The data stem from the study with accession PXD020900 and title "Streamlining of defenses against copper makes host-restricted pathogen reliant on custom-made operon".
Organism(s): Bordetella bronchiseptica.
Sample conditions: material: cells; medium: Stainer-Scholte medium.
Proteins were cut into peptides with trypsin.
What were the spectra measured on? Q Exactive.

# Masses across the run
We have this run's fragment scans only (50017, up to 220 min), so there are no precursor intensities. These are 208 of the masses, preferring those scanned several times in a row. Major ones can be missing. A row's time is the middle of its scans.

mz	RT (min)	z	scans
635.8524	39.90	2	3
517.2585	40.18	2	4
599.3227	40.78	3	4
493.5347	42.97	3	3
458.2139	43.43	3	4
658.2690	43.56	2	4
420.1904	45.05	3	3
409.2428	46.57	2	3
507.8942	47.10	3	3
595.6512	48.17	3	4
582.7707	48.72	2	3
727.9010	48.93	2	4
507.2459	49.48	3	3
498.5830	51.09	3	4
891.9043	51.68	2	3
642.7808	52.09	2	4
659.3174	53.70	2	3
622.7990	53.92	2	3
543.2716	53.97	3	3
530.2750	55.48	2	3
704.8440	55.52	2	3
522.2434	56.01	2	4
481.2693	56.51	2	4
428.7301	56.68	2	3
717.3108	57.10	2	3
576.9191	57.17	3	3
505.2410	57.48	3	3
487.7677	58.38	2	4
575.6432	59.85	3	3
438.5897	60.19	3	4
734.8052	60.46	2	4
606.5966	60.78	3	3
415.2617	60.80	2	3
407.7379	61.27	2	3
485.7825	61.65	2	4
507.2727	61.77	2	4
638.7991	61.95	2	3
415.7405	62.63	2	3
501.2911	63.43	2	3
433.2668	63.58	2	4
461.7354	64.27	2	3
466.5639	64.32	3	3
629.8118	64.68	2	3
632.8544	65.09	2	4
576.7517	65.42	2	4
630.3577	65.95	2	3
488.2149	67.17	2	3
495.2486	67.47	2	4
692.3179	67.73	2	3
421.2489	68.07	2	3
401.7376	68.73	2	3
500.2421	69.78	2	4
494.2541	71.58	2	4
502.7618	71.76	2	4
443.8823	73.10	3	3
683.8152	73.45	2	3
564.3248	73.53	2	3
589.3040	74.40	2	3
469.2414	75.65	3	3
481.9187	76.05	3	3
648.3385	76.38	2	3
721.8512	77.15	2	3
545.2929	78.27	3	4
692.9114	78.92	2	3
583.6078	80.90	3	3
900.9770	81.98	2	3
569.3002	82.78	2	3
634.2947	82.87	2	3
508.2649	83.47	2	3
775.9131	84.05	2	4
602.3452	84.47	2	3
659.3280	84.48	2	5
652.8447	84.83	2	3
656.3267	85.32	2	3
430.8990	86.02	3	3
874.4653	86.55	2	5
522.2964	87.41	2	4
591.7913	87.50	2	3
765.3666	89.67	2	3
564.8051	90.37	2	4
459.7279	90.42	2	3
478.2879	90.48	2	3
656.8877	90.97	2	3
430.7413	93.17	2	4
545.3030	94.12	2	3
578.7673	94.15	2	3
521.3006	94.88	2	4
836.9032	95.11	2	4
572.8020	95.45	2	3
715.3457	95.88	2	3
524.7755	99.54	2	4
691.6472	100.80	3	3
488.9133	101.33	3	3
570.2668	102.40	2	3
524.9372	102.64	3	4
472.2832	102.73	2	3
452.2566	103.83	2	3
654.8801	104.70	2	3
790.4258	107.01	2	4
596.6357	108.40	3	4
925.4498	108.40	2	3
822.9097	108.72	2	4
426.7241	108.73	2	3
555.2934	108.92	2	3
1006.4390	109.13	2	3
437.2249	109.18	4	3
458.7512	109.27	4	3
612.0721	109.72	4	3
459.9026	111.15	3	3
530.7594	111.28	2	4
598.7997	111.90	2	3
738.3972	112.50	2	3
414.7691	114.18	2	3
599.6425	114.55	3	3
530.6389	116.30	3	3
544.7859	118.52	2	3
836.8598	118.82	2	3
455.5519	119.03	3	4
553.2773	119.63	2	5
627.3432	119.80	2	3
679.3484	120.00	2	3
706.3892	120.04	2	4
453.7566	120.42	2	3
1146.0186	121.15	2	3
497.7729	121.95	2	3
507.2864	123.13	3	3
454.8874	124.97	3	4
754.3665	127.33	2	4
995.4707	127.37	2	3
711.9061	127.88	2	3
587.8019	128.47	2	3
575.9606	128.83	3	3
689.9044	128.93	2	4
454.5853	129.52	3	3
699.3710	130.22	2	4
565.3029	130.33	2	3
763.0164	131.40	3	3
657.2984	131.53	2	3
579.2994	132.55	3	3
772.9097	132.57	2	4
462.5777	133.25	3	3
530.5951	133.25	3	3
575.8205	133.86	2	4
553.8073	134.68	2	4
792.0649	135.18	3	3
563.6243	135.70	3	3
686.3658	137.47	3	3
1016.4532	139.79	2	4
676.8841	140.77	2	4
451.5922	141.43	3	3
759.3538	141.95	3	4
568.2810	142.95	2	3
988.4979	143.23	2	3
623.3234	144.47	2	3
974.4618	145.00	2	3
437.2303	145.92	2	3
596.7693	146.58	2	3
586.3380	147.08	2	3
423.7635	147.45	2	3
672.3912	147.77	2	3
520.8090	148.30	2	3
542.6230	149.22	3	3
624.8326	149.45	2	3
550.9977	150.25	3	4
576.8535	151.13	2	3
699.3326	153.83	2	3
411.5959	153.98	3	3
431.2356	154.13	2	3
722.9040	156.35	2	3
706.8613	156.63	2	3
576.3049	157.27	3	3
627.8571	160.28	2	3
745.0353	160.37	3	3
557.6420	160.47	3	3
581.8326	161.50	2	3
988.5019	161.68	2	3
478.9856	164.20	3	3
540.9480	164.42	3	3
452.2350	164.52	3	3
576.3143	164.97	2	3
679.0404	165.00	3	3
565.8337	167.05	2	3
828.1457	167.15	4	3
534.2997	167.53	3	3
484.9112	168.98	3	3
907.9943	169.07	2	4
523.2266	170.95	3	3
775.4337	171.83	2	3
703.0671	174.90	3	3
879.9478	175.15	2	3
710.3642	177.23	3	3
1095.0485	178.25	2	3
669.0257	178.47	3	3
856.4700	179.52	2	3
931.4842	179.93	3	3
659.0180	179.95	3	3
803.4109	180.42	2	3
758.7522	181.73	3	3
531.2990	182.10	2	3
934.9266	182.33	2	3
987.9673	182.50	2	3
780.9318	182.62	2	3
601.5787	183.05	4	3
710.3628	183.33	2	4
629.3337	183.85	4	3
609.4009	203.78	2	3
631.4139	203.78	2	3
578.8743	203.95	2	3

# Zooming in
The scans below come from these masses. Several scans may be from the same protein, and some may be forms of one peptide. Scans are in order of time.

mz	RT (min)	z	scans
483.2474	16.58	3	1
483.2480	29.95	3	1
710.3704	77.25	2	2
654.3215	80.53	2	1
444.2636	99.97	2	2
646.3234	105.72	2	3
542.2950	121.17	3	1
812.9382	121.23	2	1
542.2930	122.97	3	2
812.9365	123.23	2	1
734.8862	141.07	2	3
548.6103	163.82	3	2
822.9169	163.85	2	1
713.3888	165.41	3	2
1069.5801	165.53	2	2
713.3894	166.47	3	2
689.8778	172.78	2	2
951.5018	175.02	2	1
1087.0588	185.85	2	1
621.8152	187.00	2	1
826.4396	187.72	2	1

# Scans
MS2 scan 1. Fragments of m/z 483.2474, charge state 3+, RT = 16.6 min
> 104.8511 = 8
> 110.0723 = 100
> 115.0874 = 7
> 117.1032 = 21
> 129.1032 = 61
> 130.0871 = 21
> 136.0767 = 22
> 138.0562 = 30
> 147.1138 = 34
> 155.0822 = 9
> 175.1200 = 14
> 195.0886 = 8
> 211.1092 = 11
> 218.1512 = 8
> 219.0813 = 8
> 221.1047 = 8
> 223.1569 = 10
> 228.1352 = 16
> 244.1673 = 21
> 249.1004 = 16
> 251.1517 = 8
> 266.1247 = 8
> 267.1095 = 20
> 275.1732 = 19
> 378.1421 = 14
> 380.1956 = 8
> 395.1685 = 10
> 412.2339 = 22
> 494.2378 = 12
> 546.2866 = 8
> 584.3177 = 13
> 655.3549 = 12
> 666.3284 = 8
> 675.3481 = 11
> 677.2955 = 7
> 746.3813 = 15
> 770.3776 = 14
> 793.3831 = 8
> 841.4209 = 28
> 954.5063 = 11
Fragment annotation:
147.1138,y1
218.1512,y2
275.1732,y3
412.2339,y4
584.3177,y6
655.3549,y7
770.3776,y8
841.4209,y9
954.5063,y10
546.2866,y11^2
228.1352,b2
494.2378,b4
793.3831,b7
129.1032,y1-18
130.0871,y1-17
666.3284,y13-17^2
211.1092,b2-17
195.0886,internal HG
223.1569,internal HI-28
249.1004,internal EH-18
251.1517,internal HI
266.1247,internal AHG
267.1095,internal EH
380.1956,internal EHI
395.1685,internal QEH
110.0723,immonium H
Proposed peptides:
  VQEHIADATAHGAK (very high)
Protein: Succinate-semialdehyde dehydrogenase [NAD(P)+] (L490_1587, A0ABR4RCX0)

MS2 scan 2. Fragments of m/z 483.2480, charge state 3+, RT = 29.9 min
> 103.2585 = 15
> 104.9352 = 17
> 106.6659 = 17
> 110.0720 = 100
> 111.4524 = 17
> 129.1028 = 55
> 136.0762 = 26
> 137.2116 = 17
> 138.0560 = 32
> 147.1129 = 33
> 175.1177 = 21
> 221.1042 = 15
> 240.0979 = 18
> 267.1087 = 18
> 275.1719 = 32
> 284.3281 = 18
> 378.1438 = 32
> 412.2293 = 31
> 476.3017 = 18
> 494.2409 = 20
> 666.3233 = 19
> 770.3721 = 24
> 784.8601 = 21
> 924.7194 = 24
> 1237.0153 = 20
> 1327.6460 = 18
The same precursor as scan 1, but 13 min later. Recurring here: scan 1's b4, y1, y3, y4 and y8.
Fragment annotation:
147.1129,y1
275.1719,y3
412.2293,y4
770.3721,y8
494.2409,b4
129.1028,y1-18
666.3233,y13-17^2
110.0720,immonium H
Proposed peptides:
  VQEHIADATAHGAK (high)
Protein: Succinate-semialdehyde dehydrogenase [NAD(P)+] (L490_1587, A0ABR4RCX0)

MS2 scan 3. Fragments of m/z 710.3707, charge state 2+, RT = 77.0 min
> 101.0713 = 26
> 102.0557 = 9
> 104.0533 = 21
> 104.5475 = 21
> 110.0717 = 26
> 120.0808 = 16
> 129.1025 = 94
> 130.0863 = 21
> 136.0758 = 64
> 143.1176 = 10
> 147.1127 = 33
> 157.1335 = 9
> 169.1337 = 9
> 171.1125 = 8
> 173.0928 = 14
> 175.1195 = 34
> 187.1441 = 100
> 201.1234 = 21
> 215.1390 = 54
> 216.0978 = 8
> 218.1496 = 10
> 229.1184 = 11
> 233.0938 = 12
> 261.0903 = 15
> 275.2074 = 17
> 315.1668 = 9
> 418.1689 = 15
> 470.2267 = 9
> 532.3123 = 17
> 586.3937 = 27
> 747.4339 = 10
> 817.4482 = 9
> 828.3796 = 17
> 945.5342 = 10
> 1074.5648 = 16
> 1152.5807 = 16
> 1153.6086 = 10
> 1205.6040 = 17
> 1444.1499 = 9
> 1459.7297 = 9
Fragment annotation:
147.1127,y1
275.2074,y2
586.3937,y5
1074.5648,y9
1205.6040,y10
215.1390,b2
129.1025,y1-18
130.0863,y1-17
187.1441,a2
101.0713,immonium Q
102.0557,immonium E
104.0533,immonium M
Proposed peptides:
  TLMEQC[+57.0215]APTIKK (very high)
Protein: Succinate-semialdehyde dehydrogenase [NAD(P)+] (L490_1587, A0ABR4RCX0)

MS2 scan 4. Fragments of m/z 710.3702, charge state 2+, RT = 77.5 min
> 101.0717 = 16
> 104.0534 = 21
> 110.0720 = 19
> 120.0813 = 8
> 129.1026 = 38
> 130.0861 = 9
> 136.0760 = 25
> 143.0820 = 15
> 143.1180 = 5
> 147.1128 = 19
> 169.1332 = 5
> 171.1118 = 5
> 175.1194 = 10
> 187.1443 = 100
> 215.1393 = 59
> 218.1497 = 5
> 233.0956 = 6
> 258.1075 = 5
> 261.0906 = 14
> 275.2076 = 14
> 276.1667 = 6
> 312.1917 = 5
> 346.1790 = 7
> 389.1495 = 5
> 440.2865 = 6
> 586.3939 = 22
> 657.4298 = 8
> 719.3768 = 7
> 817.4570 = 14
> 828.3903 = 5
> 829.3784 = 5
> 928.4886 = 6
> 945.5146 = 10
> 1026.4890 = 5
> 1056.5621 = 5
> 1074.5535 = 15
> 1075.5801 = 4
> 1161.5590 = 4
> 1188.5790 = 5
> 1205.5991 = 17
The same precursor as scan 3. Shared peaks include that scan's b2, y1, y2, y5, y9 and y10.
Fragment annotation:
147.1128,y1
275.2076,y2
586.3939,y5
657.4298,y6
817.4570,y7
945.5146,y8
1074.5535,y9
1205.5991,y10
215.1393,b2
346.1790,b3
129.1026,y1-18
130.0861,y1-17
928.4886,y8-17
1056.5621,y9-18
1188.5790,y10-17
187.1443,a2
233.0956,internal ME-28
258.1075,internal EQ
261.0906,internal ME
312.1917,internal PTI
389.1495,internal MEQ
440.2865,internal PTIK
101.0717,immonium Q
104.0534,immonium M
Proposed peptides:
  TLMEQC[+57.0215]APTIKK (very high)
Protein: Succinate-semialdehyde dehydrogenase [NAD(P)+] (L490_1587, A0ABR4RCX0)

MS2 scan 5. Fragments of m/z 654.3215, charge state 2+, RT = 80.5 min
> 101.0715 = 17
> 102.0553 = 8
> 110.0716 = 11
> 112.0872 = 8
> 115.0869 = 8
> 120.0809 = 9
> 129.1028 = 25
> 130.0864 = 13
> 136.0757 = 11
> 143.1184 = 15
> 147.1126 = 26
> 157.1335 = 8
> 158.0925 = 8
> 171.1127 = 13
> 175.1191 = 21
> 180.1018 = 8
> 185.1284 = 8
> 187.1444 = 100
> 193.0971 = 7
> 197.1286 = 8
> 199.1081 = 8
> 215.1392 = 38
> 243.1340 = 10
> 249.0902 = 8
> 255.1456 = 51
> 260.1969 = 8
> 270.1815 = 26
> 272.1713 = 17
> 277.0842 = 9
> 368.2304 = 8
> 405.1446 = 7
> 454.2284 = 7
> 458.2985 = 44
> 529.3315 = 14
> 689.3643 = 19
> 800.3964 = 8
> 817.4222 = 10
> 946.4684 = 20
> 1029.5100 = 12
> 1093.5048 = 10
Relative to scan 4, this peptide measures about 112.10 Da lighter. Recurring here: that scan's b2 and y1. Moved by the same mass: that scan's y10 to 1093.5048 (y9 here).
Fragment annotation:
147.1126,y1
260.1969,y2
458.2985,y4
529.3315,y5
689.3643,y6
817.4222,y7
946.4684,y8
1093.5048,y9
215.1392,b2
129.1028,y1-18
130.0864,y1-17
800.3964,y7-17
1029.5100,y9-64
197.1286,b2-18
187.1444,a2
171.1127,internal PT-28
199.1081,internal PT
249.0902,internal M[+15.9949]E-28
277.0842,internal M[+15.9949]E
405.1446,internal M[+15.9949]EQ
101.0715,immonium Q
102.0553,immonium E
Proposed peptides:
  TLM[+15.9949]EQC[+57.0215]APTIK (very high)
Protein: Succinate-semialdehyde dehydrogenase [NAD(P)+] (L490_1587, A0ABR4RCX0)

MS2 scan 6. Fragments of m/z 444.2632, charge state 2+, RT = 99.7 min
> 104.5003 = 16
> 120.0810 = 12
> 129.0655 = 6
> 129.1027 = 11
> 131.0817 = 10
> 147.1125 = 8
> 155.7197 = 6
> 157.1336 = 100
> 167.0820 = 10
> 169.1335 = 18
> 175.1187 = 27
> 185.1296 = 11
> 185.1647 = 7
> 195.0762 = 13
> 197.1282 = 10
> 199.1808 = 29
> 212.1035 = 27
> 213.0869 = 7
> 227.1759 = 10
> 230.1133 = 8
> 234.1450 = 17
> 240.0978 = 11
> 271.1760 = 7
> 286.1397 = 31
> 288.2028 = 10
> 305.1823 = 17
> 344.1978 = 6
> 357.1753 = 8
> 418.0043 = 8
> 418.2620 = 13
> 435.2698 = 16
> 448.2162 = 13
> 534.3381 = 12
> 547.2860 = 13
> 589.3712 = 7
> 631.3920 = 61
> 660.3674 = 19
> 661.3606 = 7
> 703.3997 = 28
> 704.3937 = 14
Fragment annotation:
147.1125,y1
234.1450,y2
305.1823,y3
418.2620,y4
703.3997,y7
185.1296,b2
357.1753,b4
129.1027,y1-18
157.1336,a2
286.1397,internal IDG
Proposed peptides:
  AIDGILASK (very high)
Protein: Succinate-semialdehyde dehydrogenase [NAD(P)+] (L490_1587, A0ABR4RCX0)

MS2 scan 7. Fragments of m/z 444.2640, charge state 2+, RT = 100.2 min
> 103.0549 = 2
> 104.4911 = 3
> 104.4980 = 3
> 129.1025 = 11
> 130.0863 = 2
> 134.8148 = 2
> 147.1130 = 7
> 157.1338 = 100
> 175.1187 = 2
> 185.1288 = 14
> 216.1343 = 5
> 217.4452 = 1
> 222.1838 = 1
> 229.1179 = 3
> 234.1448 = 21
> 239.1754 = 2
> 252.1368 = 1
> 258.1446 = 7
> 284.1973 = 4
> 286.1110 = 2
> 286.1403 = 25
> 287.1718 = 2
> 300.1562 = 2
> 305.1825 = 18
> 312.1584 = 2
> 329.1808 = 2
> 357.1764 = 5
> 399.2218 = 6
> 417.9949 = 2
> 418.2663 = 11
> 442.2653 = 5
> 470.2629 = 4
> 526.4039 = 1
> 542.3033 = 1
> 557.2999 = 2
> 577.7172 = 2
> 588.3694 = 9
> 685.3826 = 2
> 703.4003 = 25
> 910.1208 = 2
The same precursor as scan 6. Shared peaks include that scan's b2, b4, y1, y2, y3, y4 and y7.
Fragment annotation:
147.1130,y1
234.1448,y2
305.1825,y3
418.2663,y4
588.3694,y6
703.4003,y7
185.1288,b2
300.1562,b3
357.1764,b4
470.2629,b5
129.1025,y1-18
130.0863,y1-17
216.1343,y2-18
287.1718,y3-18
685.3826,y7-18
157.1338,a2
329.1808,a4
442.2653,a5
229.1179,internal ID
284.1973,internal GIL
286.1403,internal IDG
399.2218,internal IDGI
Proposed peptides:
  AIDGILASK (very high)
Protein: Succinate-semialdehyde dehydrogenase [NAD(P)+] (L490_1587, A0ABR4RCX0)

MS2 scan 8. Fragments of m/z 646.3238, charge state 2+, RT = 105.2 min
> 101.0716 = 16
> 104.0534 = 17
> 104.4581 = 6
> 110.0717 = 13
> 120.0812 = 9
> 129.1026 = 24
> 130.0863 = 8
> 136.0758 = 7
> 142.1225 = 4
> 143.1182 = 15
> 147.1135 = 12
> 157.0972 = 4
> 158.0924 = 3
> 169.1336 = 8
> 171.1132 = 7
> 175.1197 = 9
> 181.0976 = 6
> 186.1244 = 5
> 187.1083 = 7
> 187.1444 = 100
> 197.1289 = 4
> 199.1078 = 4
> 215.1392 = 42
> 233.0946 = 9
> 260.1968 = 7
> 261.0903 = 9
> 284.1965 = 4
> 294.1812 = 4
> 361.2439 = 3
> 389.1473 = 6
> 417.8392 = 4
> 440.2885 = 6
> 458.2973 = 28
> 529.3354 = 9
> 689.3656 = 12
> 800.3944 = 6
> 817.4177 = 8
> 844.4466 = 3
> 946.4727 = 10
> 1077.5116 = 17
Against scan 5, the neutral mass is about 16.00 Da lighter. Shared peaks include scan 5's b2, y1, y2, y4, y5, y6, y7 and y8. Moved by the same mass: that scan's y9 to 1077.5116.
Fragment annotation:
147.1135,y1
260.1968,y2
361.2439,y3
458.2973,y4
529.3354,y5
689.3656,y6
817.4177,y7
946.4727,y8
1077.5116,y9
215.1392,b2
129.1026,y1-18
130.0863,y1-17
440.2885,y4-18
800.3944,y7-17
197.1289,b2-18
187.1444,a2
171.1132,internal PT-28
181.0976,internal PT-18
199.1078,internal PT
233.0946,internal ME-28
261.0903,internal ME
389.1473,internal MEQ
101.0716,immonium Q
104.0534,immonium M
Proposed peptides:
  TLMEQC[+57.0215]APTIK (very high)
Protein: Succinate-semialdehyde dehydrogenase [NAD(P)+] (L490_1587, A0ABR4RCX0)

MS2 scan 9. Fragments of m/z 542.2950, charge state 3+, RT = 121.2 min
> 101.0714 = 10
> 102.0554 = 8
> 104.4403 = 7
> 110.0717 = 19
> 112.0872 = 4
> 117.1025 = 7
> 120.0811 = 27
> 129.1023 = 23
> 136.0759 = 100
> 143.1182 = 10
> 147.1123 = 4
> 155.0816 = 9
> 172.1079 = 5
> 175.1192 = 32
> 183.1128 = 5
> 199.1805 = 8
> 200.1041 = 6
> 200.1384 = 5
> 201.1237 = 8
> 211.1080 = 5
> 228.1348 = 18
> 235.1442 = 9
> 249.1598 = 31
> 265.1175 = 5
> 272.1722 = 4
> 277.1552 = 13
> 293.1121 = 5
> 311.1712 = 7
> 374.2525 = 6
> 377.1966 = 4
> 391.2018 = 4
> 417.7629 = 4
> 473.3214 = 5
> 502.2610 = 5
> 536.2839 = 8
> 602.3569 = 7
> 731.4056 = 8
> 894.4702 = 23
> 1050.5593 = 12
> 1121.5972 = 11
Fragment annotation:
175.1192,y1
374.2525,y3
473.3214,y4
602.3569,y5
1050.5593,y9
1121.5972,y10
277.1552,b2
731.4056,b7
894.4702,b8
249.1598,a2
536.2839,precursor-18^3
172.1079,internal QA-28
200.1041,internal QA
200.1384,internal AK
228.1348,internal VQ
265.1175,internal YE-28
293.1121,internal YE
101.0714,immonium Q
102.0554,immonium E
112.0872,immonium R-17
136.0759,immonium Y
Proposed peptides:
  IYVQAGVYEEVAKR (very high)
Protein: Succinate-semialdehyde dehydrogenase [NAD(P)+] (L490_1587, A0ABR4RCX0)

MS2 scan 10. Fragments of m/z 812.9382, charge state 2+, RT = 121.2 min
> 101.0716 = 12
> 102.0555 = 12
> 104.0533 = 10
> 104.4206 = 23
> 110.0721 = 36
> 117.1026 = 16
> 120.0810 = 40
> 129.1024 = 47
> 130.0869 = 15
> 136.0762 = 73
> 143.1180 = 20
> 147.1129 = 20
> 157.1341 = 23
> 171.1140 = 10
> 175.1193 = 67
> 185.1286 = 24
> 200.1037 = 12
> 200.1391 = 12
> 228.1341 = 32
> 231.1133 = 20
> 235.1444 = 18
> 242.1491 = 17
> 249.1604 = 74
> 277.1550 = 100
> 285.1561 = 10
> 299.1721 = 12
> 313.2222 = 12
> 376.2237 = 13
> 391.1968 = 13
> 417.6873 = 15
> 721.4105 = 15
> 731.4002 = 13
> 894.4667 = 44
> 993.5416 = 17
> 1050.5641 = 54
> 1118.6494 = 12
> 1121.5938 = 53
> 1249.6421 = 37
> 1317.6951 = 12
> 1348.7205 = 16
The same neutral mass as scan 9, at another charge and at about the same time. Shared peaks include scan 9's b2, b7, b8, y1, y9 and y10.
Fragment annotation:
175.1193,y1
993.5416,y8
1050.5641,y9
1121.5938,y10
1249.6421,y11
1348.7205,y12
277.1550,b2
376.2237,b3
731.4002,b7
894.4667,b8
249.1604,a2
143.1180,internal VA-28
171.1140,internal VA
200.1037,internal QA
200.1391,internal AK
228.1341,internal VQ
299.1721,internal VQA
391.1968,internal YVQ
101.0716,immonium Q
102.0555,immonium E
136.0762,immonium Y
Proposed peptides:
  IYVQAGVYEEVAKR (very high)
Protein: Succinate-semialdehyde dehydrogenase [NAD(P)+] (L490_1587, A0ABR4RCX0)

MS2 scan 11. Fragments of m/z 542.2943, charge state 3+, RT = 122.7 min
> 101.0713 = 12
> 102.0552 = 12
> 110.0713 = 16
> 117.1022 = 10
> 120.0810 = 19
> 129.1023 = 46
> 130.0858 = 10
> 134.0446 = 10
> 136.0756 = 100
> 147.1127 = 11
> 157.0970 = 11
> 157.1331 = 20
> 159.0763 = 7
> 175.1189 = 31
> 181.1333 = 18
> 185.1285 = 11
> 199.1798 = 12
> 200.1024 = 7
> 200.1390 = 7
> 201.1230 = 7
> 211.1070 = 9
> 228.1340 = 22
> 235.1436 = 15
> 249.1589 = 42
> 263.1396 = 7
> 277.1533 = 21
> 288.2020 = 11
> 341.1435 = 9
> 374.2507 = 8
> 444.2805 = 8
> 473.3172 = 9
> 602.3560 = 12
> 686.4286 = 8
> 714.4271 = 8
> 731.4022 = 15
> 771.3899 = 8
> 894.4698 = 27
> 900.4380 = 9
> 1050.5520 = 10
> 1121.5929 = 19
The same neutral mass as scan 10, in a different charge state. Shared peaks include that scan's b2, b7, b8, y1, y9 and y10.
Fragment annotation:
175.1189,y1
374.2507,y3
473.3172,y4
602.3560,y5
1050.5520,y9
1121.5929,y10
277.1533,b2
731.4022,b7
894.4698,b8
249.1589,a2
129.1023,internal GV-28
157.0970,internal GV
200.1024,internal QA
200.1390,internal AK
228.1340,internal VQ
235.1436,internal YV-28
263.1396,internal YV
101.0713,immonium Q
102.0552,immonium E
136.0756,immonium Y
Proposed peptides:
  IYVQAGVYEEVAKR (very high)
Protein: Succinate-semialdehyde dehydrogenase [NAD(P)+] (L490_1587, A0ABR4RCX0)

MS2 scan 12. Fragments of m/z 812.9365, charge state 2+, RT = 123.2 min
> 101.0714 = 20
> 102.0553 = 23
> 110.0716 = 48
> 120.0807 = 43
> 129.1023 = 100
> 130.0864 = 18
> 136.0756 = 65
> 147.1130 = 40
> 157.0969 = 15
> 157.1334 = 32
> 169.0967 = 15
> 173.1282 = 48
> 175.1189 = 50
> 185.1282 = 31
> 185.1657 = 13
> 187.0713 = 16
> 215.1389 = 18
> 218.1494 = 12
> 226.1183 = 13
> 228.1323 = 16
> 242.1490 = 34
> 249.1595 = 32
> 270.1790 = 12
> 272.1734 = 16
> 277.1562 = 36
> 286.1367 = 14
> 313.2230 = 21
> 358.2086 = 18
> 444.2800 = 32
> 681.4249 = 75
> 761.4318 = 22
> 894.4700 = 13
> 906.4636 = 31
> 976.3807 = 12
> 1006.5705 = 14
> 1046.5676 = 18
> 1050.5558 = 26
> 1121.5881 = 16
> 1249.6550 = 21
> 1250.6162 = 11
Same neutral mass as scan 11, at another charge. Shared peaks include scan 11's b2, b8, y1, y9 and y10.
Fragment annotation:
175.1189,y1
1050.5558,y9
1121.5881,y10
1249.6550,y11
277.1562,b2
894.4700,b8
358.2086,b3-18
249.1595,a2
228.1323,internal AGV
101.0714,immonium Q
102.0553,immonium E
136.0756,immonium Y
Proposed peptides:
  IYVQAGVYEEVAKR (high)
Protein: Succinate-semialdehyde dehydrogenase [NAD(P)+] (L490_1587, A0ABR4RCX0)

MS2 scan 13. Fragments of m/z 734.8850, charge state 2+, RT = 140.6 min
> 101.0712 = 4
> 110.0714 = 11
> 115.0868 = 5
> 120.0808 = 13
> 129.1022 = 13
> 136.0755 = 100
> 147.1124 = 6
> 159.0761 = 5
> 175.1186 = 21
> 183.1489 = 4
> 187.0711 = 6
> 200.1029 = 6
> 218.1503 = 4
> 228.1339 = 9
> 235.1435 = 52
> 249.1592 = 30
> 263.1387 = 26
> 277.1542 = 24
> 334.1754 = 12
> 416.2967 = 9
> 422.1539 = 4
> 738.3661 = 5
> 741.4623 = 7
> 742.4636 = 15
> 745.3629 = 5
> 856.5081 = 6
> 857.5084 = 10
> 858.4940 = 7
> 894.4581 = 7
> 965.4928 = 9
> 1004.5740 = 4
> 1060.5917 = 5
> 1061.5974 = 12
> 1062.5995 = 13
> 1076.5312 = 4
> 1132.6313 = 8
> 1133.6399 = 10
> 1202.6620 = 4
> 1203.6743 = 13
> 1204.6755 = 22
Against scan 11, the neutral mass is about 156.11 Da lighter. The peaks in common include that scan's b2. Moved by the same mass: that scan's y3 to 218.1503 (y2 here), y10 to 965.4928 (y9 here).
Fragment annotation:
147.1124,y1
218.1503,y2
738.3661,y6
965.4928,y9
277.1542,b2
129.1022,y1-18
1076.5312,y10-17
249.1592,a2
228.1339,internal AGV
422.1539,internal YEE
101.0712,immonium Q
136.0755,immonium Y
Proposed peptides:
  IYVQAGVYEEVAK (very high)
Protein: Succinate-semialdehyde dehydrogenase [NAD(P)+] (L490_1587, A0ABR4RCX0)

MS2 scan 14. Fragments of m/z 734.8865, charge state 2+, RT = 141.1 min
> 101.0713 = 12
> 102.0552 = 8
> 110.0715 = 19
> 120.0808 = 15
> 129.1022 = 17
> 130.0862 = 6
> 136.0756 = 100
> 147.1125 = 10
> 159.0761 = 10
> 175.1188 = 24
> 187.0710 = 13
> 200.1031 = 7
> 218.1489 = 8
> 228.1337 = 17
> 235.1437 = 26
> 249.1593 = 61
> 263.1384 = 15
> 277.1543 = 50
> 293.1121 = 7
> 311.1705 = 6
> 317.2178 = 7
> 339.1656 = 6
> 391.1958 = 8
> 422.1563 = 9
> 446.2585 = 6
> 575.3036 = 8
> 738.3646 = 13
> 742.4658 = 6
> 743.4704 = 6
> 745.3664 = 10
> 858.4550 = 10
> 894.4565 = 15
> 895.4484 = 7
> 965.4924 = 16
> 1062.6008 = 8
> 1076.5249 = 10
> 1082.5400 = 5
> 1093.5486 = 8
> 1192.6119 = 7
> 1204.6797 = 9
Same precursor as scan 13. Recurring here: scan 13's b2, y1, y2, y6 and y9.
Fragment annotation:
147.1125,y1
218.1489,y2
317.2178,y3
446.2585,y4
575.3036,y5
738.3646,y6
965.4924,y9
1093.5486,y10
1192.6119,y11
277.1543,b2
129.1022,y1-18
130.0862,y1-17
1076.5249,y10-17
249.1593,a2
200.1031,internal QA
228.1337,internal VQ
235.1437,internal YV-28
263.1384,internal YV
293.1121,internal YE
391.1958,internal YVQ
422.1563,internal YEE
101.0713,immonium Q
102.0552,immonium E
136.0756,immonium Y
Proposed peptides:
  IYVQAGVYEEVAK (very high)
Protein: Succinate-semialdehyde dehydrogenase [NAD(P)+] (L490_1587, A0ABR4RCX0)

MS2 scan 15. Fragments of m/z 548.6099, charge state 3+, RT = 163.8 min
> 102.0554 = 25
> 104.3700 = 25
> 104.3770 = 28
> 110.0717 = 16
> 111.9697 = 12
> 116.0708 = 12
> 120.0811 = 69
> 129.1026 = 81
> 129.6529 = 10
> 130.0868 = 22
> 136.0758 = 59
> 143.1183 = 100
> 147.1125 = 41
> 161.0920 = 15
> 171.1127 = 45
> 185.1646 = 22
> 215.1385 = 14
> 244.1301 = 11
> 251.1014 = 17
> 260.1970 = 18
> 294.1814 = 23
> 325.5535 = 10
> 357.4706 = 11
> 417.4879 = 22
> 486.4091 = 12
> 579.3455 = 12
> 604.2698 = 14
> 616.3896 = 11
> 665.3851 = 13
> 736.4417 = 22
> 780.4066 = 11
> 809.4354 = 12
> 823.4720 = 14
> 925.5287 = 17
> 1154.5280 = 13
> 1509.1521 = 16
Fragment annotation:
147.1125,y1
260.1970,y2
665.3851,y5
780.4066,y6
129.1026,y1-18
130.0868,y1-17
604.2698,b6-18
102.0554,a1
136.0758,immonium Y
Proposed peptides:
  EGSKYGIEDYLELK (high)
Protein: Succinate-semialdehyde dehydrogenase [NAD(P)+] (L490_1587, A0ABR4RCX0)

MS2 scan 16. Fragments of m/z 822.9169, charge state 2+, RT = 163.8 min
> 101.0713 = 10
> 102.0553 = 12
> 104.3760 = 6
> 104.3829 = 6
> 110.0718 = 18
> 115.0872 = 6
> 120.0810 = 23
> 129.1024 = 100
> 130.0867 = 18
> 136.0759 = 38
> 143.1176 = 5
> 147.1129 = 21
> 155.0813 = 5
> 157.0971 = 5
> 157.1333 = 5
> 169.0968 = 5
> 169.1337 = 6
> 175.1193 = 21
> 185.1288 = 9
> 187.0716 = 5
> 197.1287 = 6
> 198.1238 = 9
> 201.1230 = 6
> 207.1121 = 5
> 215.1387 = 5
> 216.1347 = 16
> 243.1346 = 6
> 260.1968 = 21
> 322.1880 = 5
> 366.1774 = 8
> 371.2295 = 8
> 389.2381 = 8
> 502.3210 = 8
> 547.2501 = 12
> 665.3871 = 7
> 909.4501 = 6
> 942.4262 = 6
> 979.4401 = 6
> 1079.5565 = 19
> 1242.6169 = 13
Fragment annotation:
147.1129,y1
260.1968,y2
389.2381,y3
502.3210,y4
665.3871,y5
909.4501,y7
1079.5565,y9
1242.6169,y10
187.0716,b2
979.4401,b9
129.1024,y1-18
130.0867,y1-17
371.2295,y3-18
547.2501,b5-18
102.0553,a1
136.0759,immonium Y
Proposed peptides:
  EGSKYGIEDYLELK picked at isotope +1 (very high)
Protein: Succinate-semialdehyde dehydrogenase [NAD(P)+] (L490_1587, A0ABR4RCX0)

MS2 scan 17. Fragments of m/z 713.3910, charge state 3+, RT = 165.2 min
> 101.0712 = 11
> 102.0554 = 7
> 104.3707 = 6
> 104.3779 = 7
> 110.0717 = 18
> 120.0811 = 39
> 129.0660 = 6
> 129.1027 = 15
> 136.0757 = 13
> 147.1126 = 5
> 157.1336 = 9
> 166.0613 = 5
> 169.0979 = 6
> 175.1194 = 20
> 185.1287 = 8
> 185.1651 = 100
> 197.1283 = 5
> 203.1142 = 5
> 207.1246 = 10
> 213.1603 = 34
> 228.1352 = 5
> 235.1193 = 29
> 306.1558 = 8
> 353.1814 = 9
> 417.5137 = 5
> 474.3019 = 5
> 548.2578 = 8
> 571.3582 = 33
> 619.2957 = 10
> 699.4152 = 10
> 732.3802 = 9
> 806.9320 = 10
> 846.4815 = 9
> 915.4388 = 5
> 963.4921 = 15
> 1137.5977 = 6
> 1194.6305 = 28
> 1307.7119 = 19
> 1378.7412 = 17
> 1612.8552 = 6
Fragment annotation:
175.1194,y1
474.3019,y4
571.3582,y5
699.4152,y6
846.4815,y7
1137.5977,y10
1194.6305,y11
1307.7119,y12
1378.7412,y13
1612.8552,y15
806.9320,y15^2
963.4921,y19^2
213.1603,b2
185.1651,a2
129.0660,internal AG
157.1336,internal IA-28
185.1287,internal IA
207.1246,internal PH-28
228.1352,internal LGG
235.1193,internal PH
306.1558,internal PHA
101.0712,immonium Q
110.0717,immonium H
120.0811,immonium F
Proposed peptides:
  VIAGGQPHALGGSFFQPTVVR (very high)
Protein: Succinate-semialdehyde dehydrogenase [NAD(P)+] (L490_1587, A0ABR4RCX0)

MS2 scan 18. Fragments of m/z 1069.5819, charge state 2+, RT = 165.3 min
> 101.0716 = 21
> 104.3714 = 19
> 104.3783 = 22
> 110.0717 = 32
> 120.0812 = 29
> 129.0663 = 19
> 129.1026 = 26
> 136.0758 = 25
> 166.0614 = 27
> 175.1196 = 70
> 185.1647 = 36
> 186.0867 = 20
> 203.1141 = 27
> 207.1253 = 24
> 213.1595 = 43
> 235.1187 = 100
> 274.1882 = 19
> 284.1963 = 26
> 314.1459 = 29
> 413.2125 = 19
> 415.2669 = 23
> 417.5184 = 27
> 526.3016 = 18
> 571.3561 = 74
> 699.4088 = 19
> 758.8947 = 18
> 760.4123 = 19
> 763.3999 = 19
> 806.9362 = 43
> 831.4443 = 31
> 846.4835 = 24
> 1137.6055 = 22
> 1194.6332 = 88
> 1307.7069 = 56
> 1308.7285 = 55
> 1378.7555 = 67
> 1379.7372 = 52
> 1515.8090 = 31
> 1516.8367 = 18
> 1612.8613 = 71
The same neutral mass as scan 17, at another charge and at about the same time. The peaks in common include scan 17's y6, y7, y10, y11, y12, y13, y15 and y15^2.
Fragment annotation:
175.1196,y1
274.1882,y2
571.3561,y5
699.4088,y6
846.4835,y7
1137.6055,y10
1194.6332,y11
1307.7069,y12
1378.7555,y13
1515.8090,y14
1612.8613,y15
806.9362,y15^2
213.1595,b2
284.1963,b3
526.3016,b6
760.4123,b8
831.4443,b9
185.1647,a2
129.0663,internal AG
186.0867,internal GQ
207.1253,internal PH-28
235.1187,internal PH
314.1459,internal AGGQ
101.0716,immonium Q
110.0717,immonium H
120.0812,immonium F
Proposed peptides:
  VIAGGQPHALGGSFFQPTVVR (very high)
Protein: Succinate-semialdehyde dehydrogenase [NAD(P)+] (L490_1587, A0ABR4RCX0)

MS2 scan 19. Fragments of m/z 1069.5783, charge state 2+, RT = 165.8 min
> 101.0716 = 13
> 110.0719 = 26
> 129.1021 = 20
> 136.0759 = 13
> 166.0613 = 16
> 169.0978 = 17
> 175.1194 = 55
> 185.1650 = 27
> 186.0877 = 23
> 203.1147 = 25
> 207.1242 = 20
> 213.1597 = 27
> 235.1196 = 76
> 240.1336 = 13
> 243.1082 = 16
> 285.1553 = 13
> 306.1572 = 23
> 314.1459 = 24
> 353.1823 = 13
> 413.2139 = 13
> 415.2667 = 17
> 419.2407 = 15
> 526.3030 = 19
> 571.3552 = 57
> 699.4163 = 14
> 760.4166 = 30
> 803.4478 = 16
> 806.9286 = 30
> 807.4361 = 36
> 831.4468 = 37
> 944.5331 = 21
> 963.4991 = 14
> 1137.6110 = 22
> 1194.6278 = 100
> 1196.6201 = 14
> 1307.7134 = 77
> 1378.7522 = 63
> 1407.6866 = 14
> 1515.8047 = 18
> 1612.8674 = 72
Same precursor as scan 18. The peaks in common include that scan's y6, y10, y11, y12, y13, y14, y15 and y15^2.
Fragment annotation:
175.1194,y1
571.3552,y5
699.4163,y6
1137.6110,y10
1194.6278,y11
1307.7134,y12
1378.7522,y13
1515.8047,y14
1612.8674,y15
806.9286,y15^2
963.4991,y19^2
213.1597,b2
526.3030,b6
760.4166,b8
831.4468,b9
944.5331,b10
185.1650,a2
186.0877,internal GQ
207.1242,internal PH-28
235.1196,internal PH
243.1082,internal GGQ
306.1572,internal PHA
314.1459,internal AGGQ
419.2407,internal PHAL
101.0716,immonium Q
110.0719,immonium H
807.4361,y15^2 M+1
Proposed peptides:
  VIAGGQPHALGGSFFQPTVVR (very high)
Protein: Succinate-semialdehyde dehydrogenase [NAD(P)+] (L490_1587, A0ABR4RCX0)

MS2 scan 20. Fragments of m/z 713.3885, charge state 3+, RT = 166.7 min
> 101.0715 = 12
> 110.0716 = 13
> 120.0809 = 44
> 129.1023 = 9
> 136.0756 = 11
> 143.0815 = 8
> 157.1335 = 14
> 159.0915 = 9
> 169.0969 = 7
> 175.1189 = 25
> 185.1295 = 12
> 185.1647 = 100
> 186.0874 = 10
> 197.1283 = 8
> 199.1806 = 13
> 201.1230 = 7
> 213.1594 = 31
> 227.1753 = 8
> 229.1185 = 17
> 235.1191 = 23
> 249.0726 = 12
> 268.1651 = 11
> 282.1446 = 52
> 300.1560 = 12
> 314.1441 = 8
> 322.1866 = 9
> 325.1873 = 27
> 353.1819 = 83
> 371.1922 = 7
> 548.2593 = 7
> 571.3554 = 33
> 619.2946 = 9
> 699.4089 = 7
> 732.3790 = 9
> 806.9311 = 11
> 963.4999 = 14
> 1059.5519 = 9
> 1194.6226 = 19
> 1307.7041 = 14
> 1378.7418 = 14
The same neutral mass as scan 19, at another charge. Shared peaks include that scan's y1, y5, y6, y11, y12, y13, y15^2 and y19^2.
Fragment annotation:
175.1189,y1
571.3554,y5
699.4089,y6
1194.6226,y11
1307.7041,y12
1378.7418,y13
806.9311,y15^2
963.4999,y19^2
213.1594,b2
185.1647,a2
157.1335,internal IA-28
185.1295,internal IA
186.0874,internal GQ
201.1230,internal TV
235.1191,internal PH
314.1441,internal AGGQ
322.1866,internal HAL
101.0715,immonium Q
110.0716,immonium H
120.0809,immonium F
Proposed peptides:
  VIAGGQPHALGGSFFQPTVVR (high)
Protein: Succinate-semialdehyde dehydrogenase [NAD(P)+] (L490_1587, A0ABR4RCX0)

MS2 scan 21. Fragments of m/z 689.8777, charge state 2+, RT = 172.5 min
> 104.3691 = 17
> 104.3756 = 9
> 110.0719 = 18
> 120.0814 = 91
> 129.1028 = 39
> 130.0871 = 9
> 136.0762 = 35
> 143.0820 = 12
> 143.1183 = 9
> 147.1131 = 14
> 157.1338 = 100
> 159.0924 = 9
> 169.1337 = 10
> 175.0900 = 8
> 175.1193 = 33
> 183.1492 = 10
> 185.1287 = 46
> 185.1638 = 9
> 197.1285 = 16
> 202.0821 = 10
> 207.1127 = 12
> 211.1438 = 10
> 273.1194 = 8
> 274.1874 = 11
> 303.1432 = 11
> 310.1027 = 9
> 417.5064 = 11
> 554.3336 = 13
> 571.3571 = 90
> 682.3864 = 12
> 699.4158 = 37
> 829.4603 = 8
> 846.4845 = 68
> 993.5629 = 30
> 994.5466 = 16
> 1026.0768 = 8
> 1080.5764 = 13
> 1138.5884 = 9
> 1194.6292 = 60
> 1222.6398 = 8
Compared with scan 19, the neutral mass is about 759.40 Da lighter. The peaks in common include scan 19's y1, y5, y6 and y11. Shifted by that mass: scan 19's b10 to 185.1287 (b2 here).
Fragment annotation:
175.1193,y1
274.1874,y2
571.3571,y5
699.4158,y6
846.4845,y7
1080.5764,y9
1194.6292,y11
185.1287,b2
554.3336,y5-17
682.3864,y6-17
829.4603,y7-17
157.1338,a2
202.0821,internal GGS
120.0814,immonium F
Proposed peptides:
  ALGGSFFQPTVVR (very high)
Protein: Succinate-semialdehyde dehydrogenase [NAD(P)+] (L490_1587, A0ABR4RCX0)

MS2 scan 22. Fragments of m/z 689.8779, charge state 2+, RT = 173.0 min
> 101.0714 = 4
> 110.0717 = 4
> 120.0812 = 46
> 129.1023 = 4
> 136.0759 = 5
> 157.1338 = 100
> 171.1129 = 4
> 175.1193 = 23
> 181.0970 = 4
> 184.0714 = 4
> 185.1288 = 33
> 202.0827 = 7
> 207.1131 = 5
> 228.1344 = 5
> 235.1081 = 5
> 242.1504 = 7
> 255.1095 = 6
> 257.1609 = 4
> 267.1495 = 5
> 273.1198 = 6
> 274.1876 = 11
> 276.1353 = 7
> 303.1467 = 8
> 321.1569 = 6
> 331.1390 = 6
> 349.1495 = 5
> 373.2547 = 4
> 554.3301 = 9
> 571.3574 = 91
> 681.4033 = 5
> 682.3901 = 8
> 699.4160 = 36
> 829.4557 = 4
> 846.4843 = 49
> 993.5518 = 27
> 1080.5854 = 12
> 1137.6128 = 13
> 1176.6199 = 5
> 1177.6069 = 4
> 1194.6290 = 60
The same precursor as scan 21. The peaks in common include that scan's b2, y1, y2, y5, y6, y7, y9 and y11.
Fragment annotation:
175.1193,y1
274.1876,y2
373.2547,y3
571.3574,y5
699.4160,y6
846.4843,y7
993.5518,y8
1080.5854,y9
1137.6128,y10
1194.6290,y11
185.1288,b2
242.1504,b3
257.1609,y2-17
554.3301,y5-17
681.4033,y6-18
682.3901,y6-17
829.4557,y7-17
1176.6199,y11-18
1177.6069,y11-17
157.1338,a2
171.1129,internal LG
184.0714,internal GGS-18
202.0827,internal GGS
207.1131,internal SF-28
228.1344,internal LGG
235.1081,internal SF
276.1353,internal FQ
349.1495,internal GGSF
101.0714,immonium Q
120.0812,immonium F
Proposed peptides:
  ALGGSFFQPTVVR (very high)
Protein: Succinate-semialdehyde dehydrogenase [NAD(P)+] (L490_1587, A0ABR4RCX0)

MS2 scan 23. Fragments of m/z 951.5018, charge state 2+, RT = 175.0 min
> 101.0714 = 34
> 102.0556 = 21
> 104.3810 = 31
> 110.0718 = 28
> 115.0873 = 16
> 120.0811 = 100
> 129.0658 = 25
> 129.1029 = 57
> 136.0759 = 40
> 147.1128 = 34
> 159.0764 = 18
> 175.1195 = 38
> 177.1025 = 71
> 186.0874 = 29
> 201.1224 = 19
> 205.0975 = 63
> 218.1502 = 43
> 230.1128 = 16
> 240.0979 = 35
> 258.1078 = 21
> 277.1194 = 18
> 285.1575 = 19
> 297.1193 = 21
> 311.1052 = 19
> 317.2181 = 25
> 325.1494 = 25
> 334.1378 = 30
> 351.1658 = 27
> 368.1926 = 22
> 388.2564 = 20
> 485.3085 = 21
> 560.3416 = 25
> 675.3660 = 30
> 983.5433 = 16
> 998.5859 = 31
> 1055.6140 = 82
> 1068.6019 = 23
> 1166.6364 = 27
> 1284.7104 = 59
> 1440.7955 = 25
Fragment annotation:
147.1128,y1
218.1502,y2
317.2181,y3
388.2564,y4
560.3416,y6
675.3660,y7
998.5859,y10
1055.6140,y11
1284.7104,y13
1440.7955,y15
205.0975,b2
334.1378,b3
129.1029,y1-18
201.1224,y2-17
1166.6364,y12-17
177.1025,a2
186.0874,internal QG
230.1128,internal TQ
240.0979,internal EQ-18
258.1078,internal EQ
277.1194,internal FE
285.1575,internal QGV
101.0714,immonium Q
102.0556,immonium E
120.0811,immonium F
Proposed peptides:
  GFEQGVTQGPLIDTAAVAK (very high)
Protein: Succinate-semialdehyde dehydrogenase [NAD(P)+] (L490_1587, A0ABR4RCX0)

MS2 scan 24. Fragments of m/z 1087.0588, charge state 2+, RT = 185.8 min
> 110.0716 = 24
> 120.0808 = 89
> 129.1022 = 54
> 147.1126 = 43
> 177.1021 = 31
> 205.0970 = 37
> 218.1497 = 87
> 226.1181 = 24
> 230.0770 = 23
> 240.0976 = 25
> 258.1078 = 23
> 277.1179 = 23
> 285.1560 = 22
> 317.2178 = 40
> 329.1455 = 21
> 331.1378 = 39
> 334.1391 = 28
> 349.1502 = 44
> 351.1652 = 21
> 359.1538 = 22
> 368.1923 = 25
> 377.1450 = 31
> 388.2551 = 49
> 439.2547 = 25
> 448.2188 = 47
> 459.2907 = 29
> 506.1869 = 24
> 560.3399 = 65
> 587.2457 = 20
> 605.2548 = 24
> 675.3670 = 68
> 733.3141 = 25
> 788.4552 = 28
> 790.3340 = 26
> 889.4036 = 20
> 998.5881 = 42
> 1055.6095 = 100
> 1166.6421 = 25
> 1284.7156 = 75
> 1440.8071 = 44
Compared with scan 23, this peptide measures about 271.11 Da heavier. Shared peaks include scan 23's y3, y4, y6, y7, y10, y11, y13 and y15. Moved by the same mass: scan 23's b3 to 605.2548 (b6 here).
Fragment annotation:
147.1126,y1
218.1497,y2
317.2178,y3
388.2551,y4
459.2907,y5
560.3399,y6
675.3670,y7
788.4552,y8
998.5881,y10
1055.6095,y11
1284.7156,y13
1440.8071,y15
329.1455,b4
605.2548,b6
733.3141,b7
790.3340,b8
889.4036,b9
1166.6421,y12-17
587.2457,b6-18
129.1022,a2
177.1021,internal GF-28
205.0970,internal GF
230.0770,internal GDG
240.0976,internal EQ-18
258.1078,internal EQ
277.1179,internal FE
285.1560,internal QGV
334.1391,internal GFE
359.1538,internal DTAA
377.1450,internal GDGF
439.2547,internal PLID
120.0808,immonium F
Proposed peptides:
  VGDGFEQGVTQGPLIDTAAVAK (very high)
Protein: Succinate-semialdehyde dehydrogenase [NAD(P)+] (L490_1587, A0ABR4RCX0)

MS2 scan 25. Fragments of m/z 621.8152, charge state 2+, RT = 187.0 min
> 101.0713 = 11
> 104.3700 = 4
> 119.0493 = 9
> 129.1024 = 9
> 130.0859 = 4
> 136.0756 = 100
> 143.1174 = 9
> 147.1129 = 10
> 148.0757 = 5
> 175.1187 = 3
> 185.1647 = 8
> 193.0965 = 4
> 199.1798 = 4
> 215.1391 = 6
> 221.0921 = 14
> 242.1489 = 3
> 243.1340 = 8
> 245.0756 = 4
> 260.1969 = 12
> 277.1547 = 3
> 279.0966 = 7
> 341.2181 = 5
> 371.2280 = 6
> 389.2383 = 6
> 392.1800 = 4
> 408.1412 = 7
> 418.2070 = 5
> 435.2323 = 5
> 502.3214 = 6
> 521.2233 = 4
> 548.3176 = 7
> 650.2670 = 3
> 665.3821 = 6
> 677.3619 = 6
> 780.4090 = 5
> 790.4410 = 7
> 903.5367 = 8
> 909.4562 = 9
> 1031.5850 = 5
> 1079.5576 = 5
Against scan 15, the neutral mass is about 401.19 Da lighter. The peaks in common include that scan's y1, y2, y5 and y6.
Fragment annotation:
147.1129,y1
260.1969,y2
389.2383,y3
502.3214,y4
665.3821,y5
780.4090,y6
909.4562,y7
1079.5576,y9
221.0921,b2
129.1024,y1-18
130.0859,y1-17
371.2280,y3-18
193.0965,a2
215.1391,internal IE-28
243.1340,internal IE
245.0756,internal ED
277.1547,internal YL
279.0966,internal DY
392.1800,internal DYL
408.1412,internal EDY
521.2233,internal IEDY
136.0756,immonium Y
Proposed peptides:
  YGIEDYLELK (very high)
Protein: Succinate-semialdehyde dehydrogenase [NAD(P)+] (L490_1587, A0ABR4RCX0)
Probably co-isolated: VLQLLELPYR (2+), giving y1 175.1187, b3 341.2181, y3 435.2323, y4 548.3176, y5 677.3619, y6 790.4410, y8 1031.5850

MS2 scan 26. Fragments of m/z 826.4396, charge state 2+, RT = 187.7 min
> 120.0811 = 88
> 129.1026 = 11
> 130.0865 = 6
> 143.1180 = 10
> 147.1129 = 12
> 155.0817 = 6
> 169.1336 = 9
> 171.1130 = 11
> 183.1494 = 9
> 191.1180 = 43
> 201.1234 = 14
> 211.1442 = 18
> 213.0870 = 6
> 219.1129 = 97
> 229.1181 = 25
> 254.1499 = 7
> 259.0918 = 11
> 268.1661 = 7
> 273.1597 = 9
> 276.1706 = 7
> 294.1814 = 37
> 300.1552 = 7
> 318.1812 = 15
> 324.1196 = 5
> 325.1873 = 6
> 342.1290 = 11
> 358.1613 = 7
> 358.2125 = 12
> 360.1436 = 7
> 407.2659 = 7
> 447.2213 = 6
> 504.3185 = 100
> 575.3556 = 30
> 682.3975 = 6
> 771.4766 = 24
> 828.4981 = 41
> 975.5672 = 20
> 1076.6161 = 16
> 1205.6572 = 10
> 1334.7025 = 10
Fragment annotation:
147.1129,y1
294.1814,y2
407.2659,y3
504.3185,y4
575.3556,y5
771.4766,y7
828.4981,y8
975.5672,y9
1076.6161,y10
1205.6572,y11
1334.7025,y12
219.1129,b2
318.1812,b3
447.2213,b4
129.1026,y1-18
130.0865,y1-17
276.1706,y2-18
191.1180,a2
143.1180,internal AV-28
155.0817,internal GP
171.1130,internal AV
183.1494,internal PL-28
201.1234,internal VE-28
211.1442,internal PL
229.1181,internal VE
254.1499,internal GPV
259.0918,internal EE
268.1661,internal PVA
300.1552,internal AVE
325.1873,internal GPVA
358.1613,internal VEE
358.2125,internal PLF
120.0811,immonium F
Proposed peptides:
  FAVEETFGPVAPLFK (very high)
Protein: Succinate-semialdehyde dehydrogenase [NAD(P)+] (L490_1587, A0ABR4RCX0)

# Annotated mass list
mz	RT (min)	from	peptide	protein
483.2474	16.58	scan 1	VQEHIADATAHGAK	Succinate-semialdehyde dehydrogenase [NAD(P)+] (A0ABR4RCX0)
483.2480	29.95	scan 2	VQEHIADATAHGAK	Succinate-semialdehyde dehydrogenase [NAD(P)+] (A0ABR4RCX0)
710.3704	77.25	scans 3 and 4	TLMEQC[+57.0215]APTIKK	Succinate-semialdehyde dehydrogenase [NAD(P)+] (A0ABR4RCX0)
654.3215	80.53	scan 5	TLM[+15.9949]EQC[+57.0215]APTIK	Succinate-semialdehyde dehydrogenase [NAD(P)+] (A0ABR4RCX0)
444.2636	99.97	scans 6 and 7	AIDGILASK	Succinate-semialdehyde dehydrogenase [NAD(P)+] (A0ABR4RCX0)
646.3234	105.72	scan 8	TLMEQC[+57.0215]APTIK	Succinate-semialdehyde dehydrogenase [NAD(P)+] (A0ABR4RCX0)
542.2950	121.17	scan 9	IYVQAGVYEEVAKR	Succinate-semialdehyde dehydrogenase [NAD(P)+] (A0ABR4RCX0)
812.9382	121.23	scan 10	IYVQAGVYEEVAKR	Succinate-semialdehyde dehydrogenase [NAD(P)+] (A0ABR4RCX0)
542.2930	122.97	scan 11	IYVQAGVYEEVAKR	Succinate-semialdehyde dehydrogenase [NAD(P)+] (A0ABR4RCX0)
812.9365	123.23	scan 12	IYVQAGVYEEVAKR	Succinate-semialdehyde dehydrogenase [NAD(P)+] (A0ABR4RCX0)
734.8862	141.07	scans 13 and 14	IYVQAGVYEEVAK	Succinate-semialdehyde dehydrogenase [NAD(P)+] (A0ABR4RCX0)
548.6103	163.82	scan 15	EGSKYGIEDYLELK	Succinate-semialdehyde dehydrogenase [NAD(P)+] (A0ABR4RCX0)
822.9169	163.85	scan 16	EGSKYGIEDYLELK picked at isotope +1	Succinate-semialdehyde dehydrogenase [NAD(P)+] (A0ABR4RCX0)
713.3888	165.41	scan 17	VIAGGQPHALGGSFFQPTVVR	Succinate-semialdehyde dehydrogenase [NAD(P)+] (A0ABR4RCX0)
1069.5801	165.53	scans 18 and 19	VIAGGQPHALGGSFFQPTVVR	Succinate-semialdehyde dehydrogenase [NAD(P)+] (A0ABR4RCX0)
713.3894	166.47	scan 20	VIAGGQPHALGGSFFQPTVVR	Succinate-semialdehyde dehydrogenase [NAD(P)+] (A0ABR4RCX0)
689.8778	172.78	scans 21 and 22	ALGGSFFQPTVVR	Succinate-semialdehyde dehydrogenase [NAD(P)+] (A0ABR4RCX0)
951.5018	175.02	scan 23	GFEQGVTQGPLIDTAAVAK	Succinate-semialdehyde dehydrogenase [NAD(P)+] (A0ABR4RCX0)
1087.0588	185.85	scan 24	VGDGFEQGVTQGPLIDTAAVAK	Succinate-semialdehyde dehydrogenase [NAD(P)+] (A0ABR4RCX0)
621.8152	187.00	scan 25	YGIEDYLELK	Succinate-semialdehyde dehydrogenase [NAD(P)+] (A0ABR4RCX0)
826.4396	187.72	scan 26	FAVEETFGPVAPLFK	Succinate-semialdehyde dehydrogenase [NAD(P)+] (A0ABR4RCX0)

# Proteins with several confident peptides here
- Scans 1, 2, 3, 4, 5, 6, 7, 8, 9, 10, 11, 12, 13, 14, 15, 16, 17, 18, 19, 20, 21, 22, 23, 24, 25 and 26: 13 peptides of Succinate-semialdehyde dehydrogenase [NAD(P)+] (L490_1587, A0ABR4RCX0). These scans cover residues 245-256, 278-286, 300-313, 323-379, 387-401 and 468-481 of its 489 residues.